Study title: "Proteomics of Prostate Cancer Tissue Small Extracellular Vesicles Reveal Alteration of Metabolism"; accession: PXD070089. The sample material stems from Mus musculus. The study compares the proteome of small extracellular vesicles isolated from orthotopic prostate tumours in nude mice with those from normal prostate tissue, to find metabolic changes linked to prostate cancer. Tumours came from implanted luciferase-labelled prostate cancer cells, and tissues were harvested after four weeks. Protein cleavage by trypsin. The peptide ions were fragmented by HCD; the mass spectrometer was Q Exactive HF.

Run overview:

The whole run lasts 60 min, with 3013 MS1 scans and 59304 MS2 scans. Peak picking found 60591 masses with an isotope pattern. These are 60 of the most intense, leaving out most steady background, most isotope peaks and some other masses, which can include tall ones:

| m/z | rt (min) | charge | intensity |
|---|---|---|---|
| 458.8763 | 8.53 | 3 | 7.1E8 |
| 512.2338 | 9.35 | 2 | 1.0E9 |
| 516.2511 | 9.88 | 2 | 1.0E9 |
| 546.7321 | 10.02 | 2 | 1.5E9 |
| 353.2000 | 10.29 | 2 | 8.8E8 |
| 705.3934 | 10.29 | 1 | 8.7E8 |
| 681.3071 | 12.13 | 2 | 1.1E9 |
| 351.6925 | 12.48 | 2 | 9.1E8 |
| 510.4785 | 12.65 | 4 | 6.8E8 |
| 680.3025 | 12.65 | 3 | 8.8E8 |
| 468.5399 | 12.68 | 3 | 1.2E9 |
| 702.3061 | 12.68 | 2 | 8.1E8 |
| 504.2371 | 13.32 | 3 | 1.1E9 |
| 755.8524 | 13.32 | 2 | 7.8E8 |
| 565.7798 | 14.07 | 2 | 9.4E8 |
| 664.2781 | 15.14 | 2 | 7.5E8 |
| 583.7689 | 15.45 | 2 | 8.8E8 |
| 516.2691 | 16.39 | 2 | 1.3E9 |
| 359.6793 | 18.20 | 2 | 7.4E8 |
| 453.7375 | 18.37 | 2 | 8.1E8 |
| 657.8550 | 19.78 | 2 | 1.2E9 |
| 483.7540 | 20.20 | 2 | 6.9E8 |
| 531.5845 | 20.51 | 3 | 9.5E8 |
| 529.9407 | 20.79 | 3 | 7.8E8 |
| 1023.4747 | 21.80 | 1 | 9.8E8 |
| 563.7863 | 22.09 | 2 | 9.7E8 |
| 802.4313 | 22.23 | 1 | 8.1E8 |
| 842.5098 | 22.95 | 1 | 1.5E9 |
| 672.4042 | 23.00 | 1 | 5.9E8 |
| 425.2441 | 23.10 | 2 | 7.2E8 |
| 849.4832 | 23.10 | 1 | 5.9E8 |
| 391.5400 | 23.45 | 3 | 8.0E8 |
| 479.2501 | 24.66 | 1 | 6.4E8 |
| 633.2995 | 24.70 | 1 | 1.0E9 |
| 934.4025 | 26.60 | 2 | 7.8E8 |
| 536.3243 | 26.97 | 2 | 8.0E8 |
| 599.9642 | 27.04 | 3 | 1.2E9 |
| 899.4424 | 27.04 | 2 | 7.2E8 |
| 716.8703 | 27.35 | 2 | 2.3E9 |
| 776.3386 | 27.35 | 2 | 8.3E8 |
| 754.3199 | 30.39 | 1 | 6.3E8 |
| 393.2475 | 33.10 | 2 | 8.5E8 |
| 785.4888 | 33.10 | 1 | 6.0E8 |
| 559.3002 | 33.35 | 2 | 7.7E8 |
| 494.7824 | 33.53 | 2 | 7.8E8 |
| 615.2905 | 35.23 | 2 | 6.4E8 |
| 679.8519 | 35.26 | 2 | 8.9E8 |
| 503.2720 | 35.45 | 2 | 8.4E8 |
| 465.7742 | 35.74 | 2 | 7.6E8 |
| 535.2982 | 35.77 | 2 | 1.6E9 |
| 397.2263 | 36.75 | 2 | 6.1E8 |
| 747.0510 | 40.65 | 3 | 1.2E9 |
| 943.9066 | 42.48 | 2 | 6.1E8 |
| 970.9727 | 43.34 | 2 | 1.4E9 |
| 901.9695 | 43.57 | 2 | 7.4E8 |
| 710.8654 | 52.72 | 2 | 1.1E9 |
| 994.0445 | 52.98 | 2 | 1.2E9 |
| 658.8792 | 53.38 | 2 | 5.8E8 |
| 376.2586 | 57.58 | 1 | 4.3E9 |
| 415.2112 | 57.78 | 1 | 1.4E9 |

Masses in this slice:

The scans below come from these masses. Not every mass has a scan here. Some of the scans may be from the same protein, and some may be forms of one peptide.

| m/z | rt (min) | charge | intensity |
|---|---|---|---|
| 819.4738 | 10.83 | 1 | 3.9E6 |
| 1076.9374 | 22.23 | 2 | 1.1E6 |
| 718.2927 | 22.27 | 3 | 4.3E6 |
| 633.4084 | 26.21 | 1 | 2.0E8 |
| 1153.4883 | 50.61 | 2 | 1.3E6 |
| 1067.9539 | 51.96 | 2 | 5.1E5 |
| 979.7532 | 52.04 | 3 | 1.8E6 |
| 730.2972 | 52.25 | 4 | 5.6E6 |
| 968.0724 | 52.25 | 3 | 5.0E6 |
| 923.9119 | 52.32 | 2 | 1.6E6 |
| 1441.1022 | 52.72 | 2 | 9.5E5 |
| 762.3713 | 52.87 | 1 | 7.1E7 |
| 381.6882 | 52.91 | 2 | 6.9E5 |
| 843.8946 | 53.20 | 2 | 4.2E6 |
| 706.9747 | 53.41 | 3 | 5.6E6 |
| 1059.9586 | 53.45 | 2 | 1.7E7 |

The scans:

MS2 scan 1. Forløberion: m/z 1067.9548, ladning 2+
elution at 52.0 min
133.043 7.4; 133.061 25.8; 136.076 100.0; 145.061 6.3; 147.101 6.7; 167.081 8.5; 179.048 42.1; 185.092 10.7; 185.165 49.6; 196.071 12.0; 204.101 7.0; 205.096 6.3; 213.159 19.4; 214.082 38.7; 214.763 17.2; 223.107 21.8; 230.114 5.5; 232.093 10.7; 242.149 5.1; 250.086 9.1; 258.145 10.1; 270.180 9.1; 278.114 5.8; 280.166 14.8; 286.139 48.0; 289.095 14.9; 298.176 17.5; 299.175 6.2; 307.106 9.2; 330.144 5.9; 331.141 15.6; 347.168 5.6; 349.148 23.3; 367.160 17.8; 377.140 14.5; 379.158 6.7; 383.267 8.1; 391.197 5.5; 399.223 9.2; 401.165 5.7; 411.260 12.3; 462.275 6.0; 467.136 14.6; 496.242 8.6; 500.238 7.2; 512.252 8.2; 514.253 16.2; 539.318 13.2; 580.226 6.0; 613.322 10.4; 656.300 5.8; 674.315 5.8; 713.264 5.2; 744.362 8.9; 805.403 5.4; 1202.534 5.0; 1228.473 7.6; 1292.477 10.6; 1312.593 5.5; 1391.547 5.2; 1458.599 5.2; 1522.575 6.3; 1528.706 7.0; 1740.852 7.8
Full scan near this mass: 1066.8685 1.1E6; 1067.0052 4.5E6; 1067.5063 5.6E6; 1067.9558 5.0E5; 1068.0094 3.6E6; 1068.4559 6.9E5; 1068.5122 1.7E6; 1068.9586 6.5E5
Potential peptides:
  DGLLDVMVGDNHAAM[Oxidation]LC[Carbamidomethyl]GAC[Carbamidomethyl] | 98%
From: Mucin-2 (Fcgbpl1, E9PVG8)
What each peak is: b3+ 286.139, y1+ 179.048, b5+ 514.253, int LC[Carbamidomethyl]G 331.141, y3-H2O+ 289.095, y4+ 467.136, y12+ 1292.477, b6+ 613.322, a3+ 258.145, b4+ 399.223, y3+ 307.106, y2+ 250.086, b7+ 744.362, b5-H2O+ 496.242, y12-CH4SO+ 1228.473, imm C(cam) 133.043, y14+ 1522.575, a2+ 145.061, y5+ 580.226, y14-CH4SO+ 1458.599, y13+ 1391.547

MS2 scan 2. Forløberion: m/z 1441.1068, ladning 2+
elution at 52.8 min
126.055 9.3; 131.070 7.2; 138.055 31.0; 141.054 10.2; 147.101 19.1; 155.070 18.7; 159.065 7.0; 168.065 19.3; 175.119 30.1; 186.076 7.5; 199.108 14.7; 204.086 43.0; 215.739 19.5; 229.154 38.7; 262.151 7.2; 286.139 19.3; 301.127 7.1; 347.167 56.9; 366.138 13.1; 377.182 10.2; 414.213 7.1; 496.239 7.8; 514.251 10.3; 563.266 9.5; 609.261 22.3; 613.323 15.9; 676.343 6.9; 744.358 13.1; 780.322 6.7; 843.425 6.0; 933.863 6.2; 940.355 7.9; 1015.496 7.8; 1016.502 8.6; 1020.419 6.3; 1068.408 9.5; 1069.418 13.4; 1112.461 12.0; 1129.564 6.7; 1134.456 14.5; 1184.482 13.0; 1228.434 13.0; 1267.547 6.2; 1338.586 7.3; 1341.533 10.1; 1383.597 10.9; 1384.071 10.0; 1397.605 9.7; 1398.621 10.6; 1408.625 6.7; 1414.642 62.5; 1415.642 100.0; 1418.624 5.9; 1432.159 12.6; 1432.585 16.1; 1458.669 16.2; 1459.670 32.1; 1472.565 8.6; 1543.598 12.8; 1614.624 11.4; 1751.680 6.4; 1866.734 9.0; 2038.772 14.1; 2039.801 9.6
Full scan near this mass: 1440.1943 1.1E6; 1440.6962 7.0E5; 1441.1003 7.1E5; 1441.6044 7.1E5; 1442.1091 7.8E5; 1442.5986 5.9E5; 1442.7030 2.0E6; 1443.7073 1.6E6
Relative to scan 1, this peptide measures about 746.30 Da heavier. Recurring here: that scan's b3+, b5+, b6+ and b7+. Moved by the same mass: scan 1's y12+ to 2038.772 (y19+ here).
Potential peptides:
  DGLLDVMVGDN[Deamidated]HAAMLC[Carbamidomethyl]GAC[Carbamidomethyl]GNFDGDR | 98%
From: Mucin-2 (Fcgbpl1, E9PVG8)
What each peak is: y3+ 347.167, y1+ 175.119, y5+ 609.261, b3+ 286.139, precursor-NH3++ 1432.585, b6+ 613.323, y19+ 2038.772, y20++ 1069.418, b7+ 744.358, y22++ 1184.482, y11+ 1228.434, y14+ 1543.598, y15+ 1614.624, y26++ 1383.597, b5+ 514.251, y12+ 1341.533, y10+ 1068.408, y17+ 1866.734, b10+ 13C 1016.502, y13+ 1472.565, y8+ 940.355, b5-H2O+ 496.239, b10+ 1015.496, b13+ 1338.586, y7+ 780.322, y16+ 1751.680, b12+ 1267.547, y17++ 933.863, b8+ 843.425

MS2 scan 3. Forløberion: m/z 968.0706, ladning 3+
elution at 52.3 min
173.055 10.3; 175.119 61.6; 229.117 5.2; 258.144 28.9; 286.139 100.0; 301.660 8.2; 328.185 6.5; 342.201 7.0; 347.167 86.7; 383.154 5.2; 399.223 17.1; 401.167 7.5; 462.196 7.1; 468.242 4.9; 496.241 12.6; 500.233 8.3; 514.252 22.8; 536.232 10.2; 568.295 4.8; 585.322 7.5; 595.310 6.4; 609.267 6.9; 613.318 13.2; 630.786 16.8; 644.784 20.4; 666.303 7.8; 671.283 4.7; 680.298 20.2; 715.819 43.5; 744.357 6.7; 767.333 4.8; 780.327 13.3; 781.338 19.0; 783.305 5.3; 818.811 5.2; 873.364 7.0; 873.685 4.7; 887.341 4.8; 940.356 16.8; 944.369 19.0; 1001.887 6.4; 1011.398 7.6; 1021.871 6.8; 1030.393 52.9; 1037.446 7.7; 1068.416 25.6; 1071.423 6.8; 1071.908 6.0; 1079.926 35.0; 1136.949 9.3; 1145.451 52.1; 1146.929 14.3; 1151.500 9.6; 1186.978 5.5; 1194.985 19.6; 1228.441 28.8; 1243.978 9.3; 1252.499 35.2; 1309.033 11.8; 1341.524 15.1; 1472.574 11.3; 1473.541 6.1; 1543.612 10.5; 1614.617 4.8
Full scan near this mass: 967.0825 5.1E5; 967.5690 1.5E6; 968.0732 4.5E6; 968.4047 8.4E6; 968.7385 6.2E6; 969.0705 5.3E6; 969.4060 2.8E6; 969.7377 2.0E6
Relative to scan 2, this peptide measures about 20.99 Da heavier. Recurring here: that scan's y7+, y8+, y10+, y11+, y12+, y13+, y14+ and y15+. Moved by the same mass, divided by the ion's charge: scan 2's y20++ to 1079.926, y22++ to 1194.985.
Potential peptides:
  DGLLDVMVGDNHAAMLC[Carbamidomethyl]GAC[Carbamidomethyl]GNFDGDR with a sodium ion in place of a proton (+21.982 Da); the site is not settled | 90%
From: Mucin-2 (Fcgbpl1, E9PVG8)
What each peak is: b3+ 286.139, y3+ 347.167, y1+ 175.119, y19++ 1030.393, y21++ 1145.451, b14++ 715.819, y23++ 1252.499, y20++ 1079.926, a3+ 258.144, y11+ 1228.441, y10+ 1068.416, b5+ 514.252, b12++ 644.784, b13++ 680.298, y22++ 1194.985, b15++ 781.338, b4+ 399.223, y8+ 940.356, y12+ 1341.524, y7+ 780.327, b6+ 613.318, b5-H2O+ 496.241, y24++ 1309.033, y13+ 1472.574, y14+ 1543.612, b2+ 173.055, b11+ 1151.500, y23-NH3++ 1243.978, y21-NH3++ 1136.949, b10+ 1037.446, y9+ 1011.398, a6+ 585.322, y4+ 462.196, int LLD 342.201, y5+ 609.267, y20-NH3++ 1071.423, y19-NH3++ 1021.871, b7+ 744.357, int LDV 328.185, b6-H2O+ 595.310, y18++ 1001.887, int LD 229.117, y15+ 1614.617

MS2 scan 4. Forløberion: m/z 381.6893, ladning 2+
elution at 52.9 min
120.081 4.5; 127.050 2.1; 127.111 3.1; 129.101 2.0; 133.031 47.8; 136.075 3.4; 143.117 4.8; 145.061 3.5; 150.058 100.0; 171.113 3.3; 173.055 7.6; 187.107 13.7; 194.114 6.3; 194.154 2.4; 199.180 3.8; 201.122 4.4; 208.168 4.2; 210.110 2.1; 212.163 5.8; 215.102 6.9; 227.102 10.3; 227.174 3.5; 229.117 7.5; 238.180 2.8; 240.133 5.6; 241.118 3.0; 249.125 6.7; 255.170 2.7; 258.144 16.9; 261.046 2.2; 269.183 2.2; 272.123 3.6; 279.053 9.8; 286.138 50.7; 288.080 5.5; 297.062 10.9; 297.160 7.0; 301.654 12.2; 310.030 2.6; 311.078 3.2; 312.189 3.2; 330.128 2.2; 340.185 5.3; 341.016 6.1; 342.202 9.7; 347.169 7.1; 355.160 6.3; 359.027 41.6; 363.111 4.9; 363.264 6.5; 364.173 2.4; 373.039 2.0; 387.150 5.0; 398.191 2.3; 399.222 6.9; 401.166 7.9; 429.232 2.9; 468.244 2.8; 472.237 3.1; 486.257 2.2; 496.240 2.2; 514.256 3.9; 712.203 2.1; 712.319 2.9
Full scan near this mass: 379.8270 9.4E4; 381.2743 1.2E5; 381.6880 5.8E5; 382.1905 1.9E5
Against scan 3, this peptide measures about 2139.83 Da lighter. The peaks in common include that scan's b2+, b3+ and b4+.
Potential peptides:
  DGLLDVM | 95%
From: Mucin-2 (Fcgbpl1, E9PVG8)
What each peak is: y1+ 150.058, b3+ 286.138, a3+ 258.144, int LLD 342.202, b2+ 173.055, b4+ 399.222, y2+ 249.125, a2+ 145.061, b5-H2O+ 496.240

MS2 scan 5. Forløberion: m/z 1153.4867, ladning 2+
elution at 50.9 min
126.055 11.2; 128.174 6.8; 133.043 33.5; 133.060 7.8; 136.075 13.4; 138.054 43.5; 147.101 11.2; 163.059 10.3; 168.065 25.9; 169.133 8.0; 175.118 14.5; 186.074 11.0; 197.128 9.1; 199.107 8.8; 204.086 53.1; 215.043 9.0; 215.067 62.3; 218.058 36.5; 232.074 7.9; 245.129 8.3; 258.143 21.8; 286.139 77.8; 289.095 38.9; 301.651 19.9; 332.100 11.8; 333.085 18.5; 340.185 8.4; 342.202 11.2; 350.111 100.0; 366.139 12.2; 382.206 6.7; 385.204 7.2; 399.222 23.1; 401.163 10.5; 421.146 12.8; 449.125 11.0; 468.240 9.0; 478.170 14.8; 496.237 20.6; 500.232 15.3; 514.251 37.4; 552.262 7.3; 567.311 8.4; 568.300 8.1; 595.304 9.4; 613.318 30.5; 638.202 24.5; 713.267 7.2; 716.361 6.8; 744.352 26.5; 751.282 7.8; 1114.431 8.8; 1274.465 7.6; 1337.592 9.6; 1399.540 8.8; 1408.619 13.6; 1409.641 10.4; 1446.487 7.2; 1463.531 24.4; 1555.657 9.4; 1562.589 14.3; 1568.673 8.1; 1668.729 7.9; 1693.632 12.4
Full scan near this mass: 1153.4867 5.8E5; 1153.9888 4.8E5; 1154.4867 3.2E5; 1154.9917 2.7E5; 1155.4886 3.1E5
Compared with scan 1, this peptide measures about 171.06 Da heavier. Shared peaks include scan 1's b3+, b4+, b5+, b6+ and b7+. Moved by the same mass: scan 1's y1+ to 350.111 (y3+ here), y2+ to 421.146 (y4+ here), y3+ to 478.170 (y5+ here), y4+ to 638.202 (y6+ here), y5+ to 751.282 (y7+ here).
Potential peptides:
  DGLLDVMVGDNHAAM[Oxidation]LC[Carbamidomethyl]GAC[Carbamidomethyl]GN | 99%
From: Mucin-2 (Fcgbpl1, E9PVG8)
What each peak is: y3+ 350.111, b3+ 286.139, int C[Carbamidomethyl]GA 289.095, b5+ 514.251, int C[Carbamidomethyl]G 218.058, imm C(cam) 133.043, b6+ 613.318, b7+ 744.352, y6+ 638.202, y14+ 1463.531, b4+ 399.222, a3+ 258.143, b5-H2O+ 496.237, y3-NH3+ 333.085, y5+ 478.170, y15+ 1562.589, b14+ 1408.619, y4+ 421.146, y16+ 1693.632, y3-H2O+ 332.100, int LLD 342.202, int C[Carbamidomethyl]GAC[Carbamidomethyl] 449.125, b13+ 1337.592, b15+ 1555.657, b6-H2O+ 595.304, y14-CH4SO+ 1399.540, int AC[Carbamidomethyl] 232.074, b16+ 1668.729, y1+ 133.060, y7+ 751.282, y12-NH3+ 1274.465, y14-NH3+ 1446.487, a7+ 716.361

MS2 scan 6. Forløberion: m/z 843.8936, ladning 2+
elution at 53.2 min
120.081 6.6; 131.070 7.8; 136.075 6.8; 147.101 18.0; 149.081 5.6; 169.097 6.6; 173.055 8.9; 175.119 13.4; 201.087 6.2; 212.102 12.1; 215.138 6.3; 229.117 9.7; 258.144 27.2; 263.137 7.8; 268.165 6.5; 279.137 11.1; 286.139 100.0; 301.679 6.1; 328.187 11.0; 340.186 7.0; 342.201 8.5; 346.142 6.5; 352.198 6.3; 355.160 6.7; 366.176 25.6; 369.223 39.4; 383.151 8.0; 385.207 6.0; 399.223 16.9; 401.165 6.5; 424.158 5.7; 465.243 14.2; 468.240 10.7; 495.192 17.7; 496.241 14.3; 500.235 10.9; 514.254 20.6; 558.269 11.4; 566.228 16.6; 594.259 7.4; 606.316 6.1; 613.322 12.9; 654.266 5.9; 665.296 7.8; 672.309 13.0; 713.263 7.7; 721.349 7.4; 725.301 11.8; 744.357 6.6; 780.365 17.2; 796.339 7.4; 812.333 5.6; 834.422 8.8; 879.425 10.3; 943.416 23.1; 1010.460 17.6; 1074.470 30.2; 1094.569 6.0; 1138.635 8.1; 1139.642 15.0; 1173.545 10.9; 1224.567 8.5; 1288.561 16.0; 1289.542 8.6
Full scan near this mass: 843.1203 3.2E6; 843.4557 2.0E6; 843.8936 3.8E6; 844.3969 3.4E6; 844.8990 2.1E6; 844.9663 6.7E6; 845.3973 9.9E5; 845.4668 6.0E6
Compared with scan 1, this peptide measures about 448.12 Da lighter. The peaks in common include scan 1's b3+, b4+, b5+, b6+ and b7+. Moved by the same mass: that scan's y14+ to 1074.470 (y10+ here).
Potential peptides:
  DGLLDVMVGDNHAAM[Oxidation]L | 99%
From: Mucin-2 (Fcgbpl1, E9PVG8)
What each peak is: b3+ 286.139, y10+ 1074.470, a3+ 258.144, b5+ 514.254, y8-CH4SO+ 780.365, b4+ 399.223, y12+ 1288.561, b5-H2O+ 496.241, y6+ 672.309, b6+ 613.322, y5+ 558.269, y2+ 279.137, int LDV 328.187, y11+ 1173.545, y9-CH4SO+ 879.425, b2+ 173.055, int LLD 342.201, y12-CH4SO+ 1224.567, b7+ 744.357, int DVM 346.142, y2-CH4SO+ 215.138, int GDNH 424.158

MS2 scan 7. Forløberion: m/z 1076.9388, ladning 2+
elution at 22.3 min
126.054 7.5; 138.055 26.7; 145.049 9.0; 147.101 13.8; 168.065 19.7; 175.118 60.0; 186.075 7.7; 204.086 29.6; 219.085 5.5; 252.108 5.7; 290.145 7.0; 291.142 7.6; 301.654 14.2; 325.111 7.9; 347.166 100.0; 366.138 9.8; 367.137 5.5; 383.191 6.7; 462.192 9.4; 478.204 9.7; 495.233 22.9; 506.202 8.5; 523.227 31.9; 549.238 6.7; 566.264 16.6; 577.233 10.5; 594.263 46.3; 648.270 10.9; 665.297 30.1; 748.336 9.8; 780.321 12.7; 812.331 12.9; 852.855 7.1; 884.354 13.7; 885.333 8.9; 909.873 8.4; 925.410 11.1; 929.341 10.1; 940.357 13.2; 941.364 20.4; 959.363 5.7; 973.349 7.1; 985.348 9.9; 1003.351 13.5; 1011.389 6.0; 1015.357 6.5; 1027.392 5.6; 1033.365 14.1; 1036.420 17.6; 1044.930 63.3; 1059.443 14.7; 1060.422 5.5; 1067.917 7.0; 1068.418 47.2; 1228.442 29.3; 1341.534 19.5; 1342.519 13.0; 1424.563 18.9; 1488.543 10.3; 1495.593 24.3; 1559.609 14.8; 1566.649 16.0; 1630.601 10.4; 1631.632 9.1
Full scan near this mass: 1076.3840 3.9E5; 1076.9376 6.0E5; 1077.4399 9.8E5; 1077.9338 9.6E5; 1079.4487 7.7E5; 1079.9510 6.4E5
Relative to scan 2, the neutral mass is about 728.34 Da lighter. Recurring here: that scan's y1+, y3+, y7+, y8+, y10+, y11+ and y12+.
Potential peptides:
  VGDNHAAM[Oxidation]LC[Carbamidomethyl]GAC[Carbamidomethyl]GNFDGDR | 99%
From: Mucin-2 (Fcgbpl1, E9PVG8)
What each peak is: y3+ 347.166, precursor-CH4SO++ 1044.930, y1+ 175.118, y10+ 1068.418, b6+ 594.263, b5+ 523.227, b7+ 665.297, y11+ 1228.442, y14-CH4SO+ 1495.593, a5+ 495.233, y17++ 941.364, y12+ 1341.534, y13-CH4SO+ 1424.563, a6+ 566.264, y14+ 1559.609, y16++ 884.354, y8+ 940.357, b8+ 812.331, y7+ 780.321, b9+ 925.410, b7-NH3+ 648.270, b6-NH3+ 577.233, y13+ 1488.543, b8-CH4SO+ 748.336, y4+ 462.192, b5-NH3+ 506.202, y2+ 290.145, precursor-H2O++ 1067.917, y9+ 1011.389, int NH 252.108, y19++ 1027.392, int DNH 367.137

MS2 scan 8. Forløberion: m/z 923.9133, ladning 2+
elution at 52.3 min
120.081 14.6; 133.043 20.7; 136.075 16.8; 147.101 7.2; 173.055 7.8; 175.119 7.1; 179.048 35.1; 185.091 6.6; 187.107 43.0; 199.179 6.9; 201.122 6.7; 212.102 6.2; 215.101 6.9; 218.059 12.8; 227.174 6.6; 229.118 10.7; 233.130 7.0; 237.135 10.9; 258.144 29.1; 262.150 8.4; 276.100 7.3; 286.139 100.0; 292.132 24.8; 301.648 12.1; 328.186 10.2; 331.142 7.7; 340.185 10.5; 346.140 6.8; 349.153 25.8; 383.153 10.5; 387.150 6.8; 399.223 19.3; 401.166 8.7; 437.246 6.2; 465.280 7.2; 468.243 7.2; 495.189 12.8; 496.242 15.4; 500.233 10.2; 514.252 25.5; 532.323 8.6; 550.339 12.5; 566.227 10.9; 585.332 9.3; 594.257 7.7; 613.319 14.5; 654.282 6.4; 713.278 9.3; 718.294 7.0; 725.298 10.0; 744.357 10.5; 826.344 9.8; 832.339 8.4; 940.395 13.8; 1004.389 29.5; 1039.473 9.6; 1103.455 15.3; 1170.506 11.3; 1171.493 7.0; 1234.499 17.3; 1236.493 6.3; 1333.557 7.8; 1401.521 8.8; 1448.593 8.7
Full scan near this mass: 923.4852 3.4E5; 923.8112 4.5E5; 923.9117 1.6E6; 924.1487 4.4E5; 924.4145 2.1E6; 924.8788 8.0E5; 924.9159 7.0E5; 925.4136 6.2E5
Against scan 6, this peptide measures about 160.04 Da heavier. Recurring here: scan 6's b2+, b3+, b4+, b5+, b6+ and b7+. Shifted by that mass: scan 6's y5+ to 718.294 (y6+ here), y6+ to 832.339 (y7+ here), y10+ to 1234.499 (y11+ here), y11+ to 1333.557 (y12+ here), y12+ to 1448.593 (y13+ here).
Potential peptides:
  DGLLDVMVGDNHAAM[Oxidation]LC[Carbamidomethyl] | 98%
From: Mucin-2 (Fcgbpl1, E9PVG8)
What each peak is: b3+ 286.139, int DV-CO 187.107, y1+ 179.048, y9+ 1004.389, a3+ 258.144, b5+ 514.252, y2+ 292.132, imm C(cam) 133.043, b4+ 399.223, y11+ 1234.499, b5-H2O+ 496.242, y10+ 1103.455, b6+ 613.319, y9-CH4SO+ 940.395, y11-CH4SO+ 1170.506, int LD 229.118, b7+ 744.357, int LDV 328.186, y13+ 1448.593, y7+ 832.339, b2+ 173.055, y12+ 1333.557, y6+ 718.294, int LL-CO 199.179, int DV 215.101, int DVM 346.140, int LD-CO 201.122, int LL 227.174

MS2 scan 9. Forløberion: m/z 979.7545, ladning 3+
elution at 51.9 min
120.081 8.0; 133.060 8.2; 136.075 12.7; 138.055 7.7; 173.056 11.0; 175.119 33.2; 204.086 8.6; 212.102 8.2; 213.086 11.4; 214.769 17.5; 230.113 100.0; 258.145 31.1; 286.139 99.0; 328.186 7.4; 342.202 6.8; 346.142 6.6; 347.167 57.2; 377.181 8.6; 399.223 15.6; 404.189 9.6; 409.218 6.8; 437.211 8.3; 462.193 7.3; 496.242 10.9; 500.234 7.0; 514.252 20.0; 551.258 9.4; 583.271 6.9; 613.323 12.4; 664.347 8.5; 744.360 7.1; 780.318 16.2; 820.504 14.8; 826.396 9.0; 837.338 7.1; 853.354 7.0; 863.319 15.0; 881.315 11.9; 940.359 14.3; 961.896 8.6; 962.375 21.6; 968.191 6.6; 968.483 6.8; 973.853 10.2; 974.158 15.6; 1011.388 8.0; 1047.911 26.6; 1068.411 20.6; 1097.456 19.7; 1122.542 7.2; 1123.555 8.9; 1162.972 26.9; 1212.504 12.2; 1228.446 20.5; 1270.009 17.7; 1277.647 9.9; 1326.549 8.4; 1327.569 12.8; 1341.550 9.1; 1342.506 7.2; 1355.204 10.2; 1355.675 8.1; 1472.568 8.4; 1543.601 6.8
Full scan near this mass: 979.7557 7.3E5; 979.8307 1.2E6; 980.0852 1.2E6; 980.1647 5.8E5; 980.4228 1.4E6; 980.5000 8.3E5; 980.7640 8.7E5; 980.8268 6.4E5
Compared with scan 3, the neutral mass is about 35.05 Da heavier. Recurring here: scan 3's y7+, y8+, y9+, y10+, y11+, y12+, y13+ and y14+. Shifted by that mass, divided by the ion's charge: scan 3's y19++ to 1047.911, y20++ to 1097.456, y21++ to 1162.972, y22++ to 1212.504, y23++ to 1270.009.
Potential peptides:
  DGLLDVMVGDNH[Carbamidomethyl]AAMLC[Carbamidomethyl]GAC[Carbamidomethyl]GNFDGDR | 60%
  DGLLDVMVGD[Carbamidomethyl]NHAAMLC[Carbamidomethyl]GAC[Carbamidomethyl]GNFDGDR | 10%
  something unlisted | 30%
From: Mucin-2 (Fcgbpl1, E9PVG8), if the peptide is right
What each peak is, taking the likeliest candidate: b3+ 286.139, y3+ 347.167, y1+ 175.119, a3+ 258.145, y21++ 1162.972, y19++ 1047.911, y10+ 1068.411, y11+ 1228.446, b5+ 514.252, y20++ 1097.456, y23++ 1270.009, y7+ 780.318, b4+ 399.223, y8+ 940.359, b6+ 613.323, y22++ 1212.504, b2+ 173.056, b5-H2O+ 496.242, y12+ 1341.550, y17++ 961.896, y24++ 1326.549, y13+ 1472.568, imm F 120.081, y9+ 1011.388, int LDV 328.186, y4+ 462.193, b7+ 744.360, int LLD 342.202, y14+ 1543.601, int DVM 346.142

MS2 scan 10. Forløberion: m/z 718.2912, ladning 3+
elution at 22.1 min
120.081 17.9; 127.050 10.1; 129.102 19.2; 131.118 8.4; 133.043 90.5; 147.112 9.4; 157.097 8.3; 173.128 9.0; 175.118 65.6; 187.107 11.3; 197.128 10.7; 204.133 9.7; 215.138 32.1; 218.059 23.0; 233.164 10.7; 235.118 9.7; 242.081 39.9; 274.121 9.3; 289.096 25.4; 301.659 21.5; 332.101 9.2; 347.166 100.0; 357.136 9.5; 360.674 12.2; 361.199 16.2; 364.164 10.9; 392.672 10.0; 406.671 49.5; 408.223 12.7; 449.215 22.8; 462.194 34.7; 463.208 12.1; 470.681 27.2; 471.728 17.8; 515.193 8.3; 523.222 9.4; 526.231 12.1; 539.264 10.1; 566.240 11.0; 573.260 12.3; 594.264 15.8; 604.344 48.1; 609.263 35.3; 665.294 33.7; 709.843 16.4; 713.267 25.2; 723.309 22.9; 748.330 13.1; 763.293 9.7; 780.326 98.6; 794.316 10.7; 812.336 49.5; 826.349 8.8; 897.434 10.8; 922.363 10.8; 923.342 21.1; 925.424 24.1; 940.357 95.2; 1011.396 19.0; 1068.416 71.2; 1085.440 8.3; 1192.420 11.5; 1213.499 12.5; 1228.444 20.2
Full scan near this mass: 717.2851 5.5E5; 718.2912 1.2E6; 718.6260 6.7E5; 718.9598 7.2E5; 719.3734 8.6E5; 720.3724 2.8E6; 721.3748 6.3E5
Same neutral mass as scan 7, at another charge and at about the same time. Recurring here: that scan's y1+, y3+, y4+, y7+, y8+, y9+, y10+ and y11+.
Potential peptides:
  VGDNHAAM[Oxidation]LC[Carbamidomethyl]GAC[Carbamidomethyl]GNFDGDR | 99%
From: Mucin-2 (Fcgbpl1, E9PVG8)
What each peak is: y3+ 347.166, y7+ 780.326, y8+ 940.357, imm C(cam) 133.043, y10+ 1068.416, y1+ 175.118, b8+ 812.336, b8++ 406.671, y5+ 609.263, y4+ 462.194, b7+ 665.294, y8++ 470.681, int C[Carbamidomethyl]GA 289.096, b9+ 925.424, int C[Carbamidomethyl]G 218.059, y6+ 723.309, y8-NH3+ 923.342, y11+ 1228.444, a2+ 129.102, y9+ 1011.396, imm F 120.081, b6+ 594.264, b12+ 1213.499, b9++ 463.208, b8-H2O+ 794.316, y7-NH3+ 763.293, b5+ 523.222, int LC[Carbamidomethyl] 274.121, int C[Carbamidomethyl]GN 332.101, b10+ 1085.440, b2+ 157.097

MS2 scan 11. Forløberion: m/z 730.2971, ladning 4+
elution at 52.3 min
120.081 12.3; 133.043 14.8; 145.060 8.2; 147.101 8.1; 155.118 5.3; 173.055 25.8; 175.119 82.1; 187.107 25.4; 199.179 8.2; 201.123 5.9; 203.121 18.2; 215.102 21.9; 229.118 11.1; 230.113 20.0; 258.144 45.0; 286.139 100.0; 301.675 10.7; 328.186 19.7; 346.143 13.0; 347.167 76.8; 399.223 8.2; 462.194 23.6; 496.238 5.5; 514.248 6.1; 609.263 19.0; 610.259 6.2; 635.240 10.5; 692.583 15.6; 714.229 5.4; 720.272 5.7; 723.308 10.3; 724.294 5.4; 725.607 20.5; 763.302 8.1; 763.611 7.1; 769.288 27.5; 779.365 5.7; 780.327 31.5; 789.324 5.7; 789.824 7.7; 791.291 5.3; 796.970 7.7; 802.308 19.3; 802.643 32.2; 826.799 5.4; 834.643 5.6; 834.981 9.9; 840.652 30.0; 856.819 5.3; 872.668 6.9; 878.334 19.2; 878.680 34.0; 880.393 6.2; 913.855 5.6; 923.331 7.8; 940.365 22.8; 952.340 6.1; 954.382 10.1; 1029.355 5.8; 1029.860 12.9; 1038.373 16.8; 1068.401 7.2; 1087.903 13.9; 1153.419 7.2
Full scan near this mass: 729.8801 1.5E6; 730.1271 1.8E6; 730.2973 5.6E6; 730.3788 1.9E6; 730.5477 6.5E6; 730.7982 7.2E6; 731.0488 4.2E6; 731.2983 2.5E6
Potential peptides: none found

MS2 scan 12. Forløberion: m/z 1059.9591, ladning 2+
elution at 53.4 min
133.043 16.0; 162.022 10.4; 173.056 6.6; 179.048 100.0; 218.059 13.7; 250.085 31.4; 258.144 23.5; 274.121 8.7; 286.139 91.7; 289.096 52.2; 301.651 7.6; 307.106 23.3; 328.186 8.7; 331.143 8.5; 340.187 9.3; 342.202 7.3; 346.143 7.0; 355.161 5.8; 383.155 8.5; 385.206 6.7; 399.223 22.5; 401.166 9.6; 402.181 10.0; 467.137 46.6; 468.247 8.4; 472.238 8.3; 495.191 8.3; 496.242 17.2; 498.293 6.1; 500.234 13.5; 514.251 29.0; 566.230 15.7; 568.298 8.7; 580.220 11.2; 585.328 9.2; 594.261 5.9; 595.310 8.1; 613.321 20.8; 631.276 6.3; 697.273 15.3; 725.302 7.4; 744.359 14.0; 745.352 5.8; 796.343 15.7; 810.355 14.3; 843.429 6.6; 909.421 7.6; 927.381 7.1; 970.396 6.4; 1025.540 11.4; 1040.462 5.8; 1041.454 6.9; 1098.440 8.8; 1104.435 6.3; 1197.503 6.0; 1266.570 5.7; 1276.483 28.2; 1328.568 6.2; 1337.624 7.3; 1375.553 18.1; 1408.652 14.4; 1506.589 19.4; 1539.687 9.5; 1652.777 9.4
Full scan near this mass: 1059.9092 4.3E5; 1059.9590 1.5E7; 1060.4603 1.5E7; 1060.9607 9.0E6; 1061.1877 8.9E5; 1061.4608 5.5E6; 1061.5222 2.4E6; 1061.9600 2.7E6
Against scan 1, this peptide measures about 15.99 Da lighter. The peaks in common include that scan's b5+, b6+, b7+, y1+, y2+, y3+, y4+ and y5+. Shifted by that mass: that scan's y12+ to 1276.483, y13+ to 1375.553, y14+ to 1506.589.
Potential peptides:
  DGLLDVMVGDNHAAMLC[Carbamidomethyl]GAC[Carbamidomethyl] | 99%
From: Mucin-2 (Fcgbpl1, E9PVG8)
What each peak is: y1+ 179.048, b3+ 286.139, y3-H2O+ 289.096, y4+ 467.137, y2+ 250.085, b5+ 514.251, y12+ 1276.483, a3+ 258.144, y3+ 307.106, b4+ 399.223, b6+ 613.321, y14+ 1506.589, y13+ 1375.553, b5-H2O+ 496.242, imm C(cam) 133.043, b14+ 1408.652, b7+ 744.359, int C[Carbamidomethyl]G 218.059, y5+ 580.220, int LC[Carbamidomethyl]GA 402.181, b15+ 1539.687, b16+ 1652.777, int LC[Carbamidomethyl] 274.121, int LDV 328.186, int LC[Carbamidomethyl]G 331.143, b6-H2O+ 595.310, int LLD 342.202, b13+ 1337.624, int DVM 346.143, b2+ 173.056, b8+ 843.429, y10+ 1104.435, b12+ 1266.570

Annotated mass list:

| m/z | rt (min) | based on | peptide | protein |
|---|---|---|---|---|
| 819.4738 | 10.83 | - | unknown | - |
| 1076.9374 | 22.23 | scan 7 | VGDNHAAM[Oxidation]LC[Carbamidomethyl]GAC[Carbamidomethyl]GNFDGDR | Fcgbpl1 |
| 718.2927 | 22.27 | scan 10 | VGDNHAAM[Oxidation]LC[Carbamidomethyl]GAC[Carbamidomethyl]GNFDGDR | Fcgbpl1 |
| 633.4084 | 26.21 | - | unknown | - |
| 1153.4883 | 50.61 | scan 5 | DGLLDVMVGDNHAAM[Oxidation]LC[Carbamidomethyl]GAC[Carbamidomethyl]GN | Fcgbpl1 |
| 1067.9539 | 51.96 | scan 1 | DGLLDVMVGDNHAAM[Oxidation]LC[Carbamidomethyl]GAC[Carbamidomethyl] | Fcgbpl1 |
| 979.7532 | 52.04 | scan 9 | DGLLDVMVGDNH[Carbamidomethyl]AAMLC[Carbamidomethyl]GAC[Carbamidomethyl]GNFDGDR (uncertain) | Fcgbpl1, if the peptide is right |
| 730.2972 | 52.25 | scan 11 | unknown | - |
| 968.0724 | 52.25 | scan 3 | DGLLDVMVGDNHAAMLC[Carbamidomethyl]GAC[Carbamidomethyl]GNFDGDR with a sodium ion in place of a proton (+21.982 Da); the site is not settled | Fcgbpl1 |
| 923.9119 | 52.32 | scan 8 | DGLLDVMVGDNHAAM[Oxidation]LC[Carbamidomethyl] | Fcgbpl1 |
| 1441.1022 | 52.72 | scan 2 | DGLLDVMVGDN[Deamidated]HAAMLC[Carbamidomethyl]GAC[Carbamidomethyl]GNFDGDR | Fcgbpl1 |
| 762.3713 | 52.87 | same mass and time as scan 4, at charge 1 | DGLLDVM | Fcgbpl1 |
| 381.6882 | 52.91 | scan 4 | DGLLDVM | Fcgbpl1 |
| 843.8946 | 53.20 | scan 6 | DGLLDVMVGDNHAAM[Oxidation]L | Fcgbpl1 |
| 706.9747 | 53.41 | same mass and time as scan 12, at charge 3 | DGLLDVMVGDNHAAMLC[Carbamidomethyl]GAC[Carbamidomethyl] | Fcgbpl1 |
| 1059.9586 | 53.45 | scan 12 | DGLLDVMVGDNHAAMLC[Carbamidomethyl]GAC[Carbamidomethyl] | Fcgbpl1 |

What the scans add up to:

- Scans 1, 2, 3, 4, 5, 6, 7, 8, 10 and 12: 7 peptides of Mucin-2 (Fcgbpl1, E9PVG8). These scans cover residues 2529-2555 of its 2581 residues. Scan 9 may belong here too.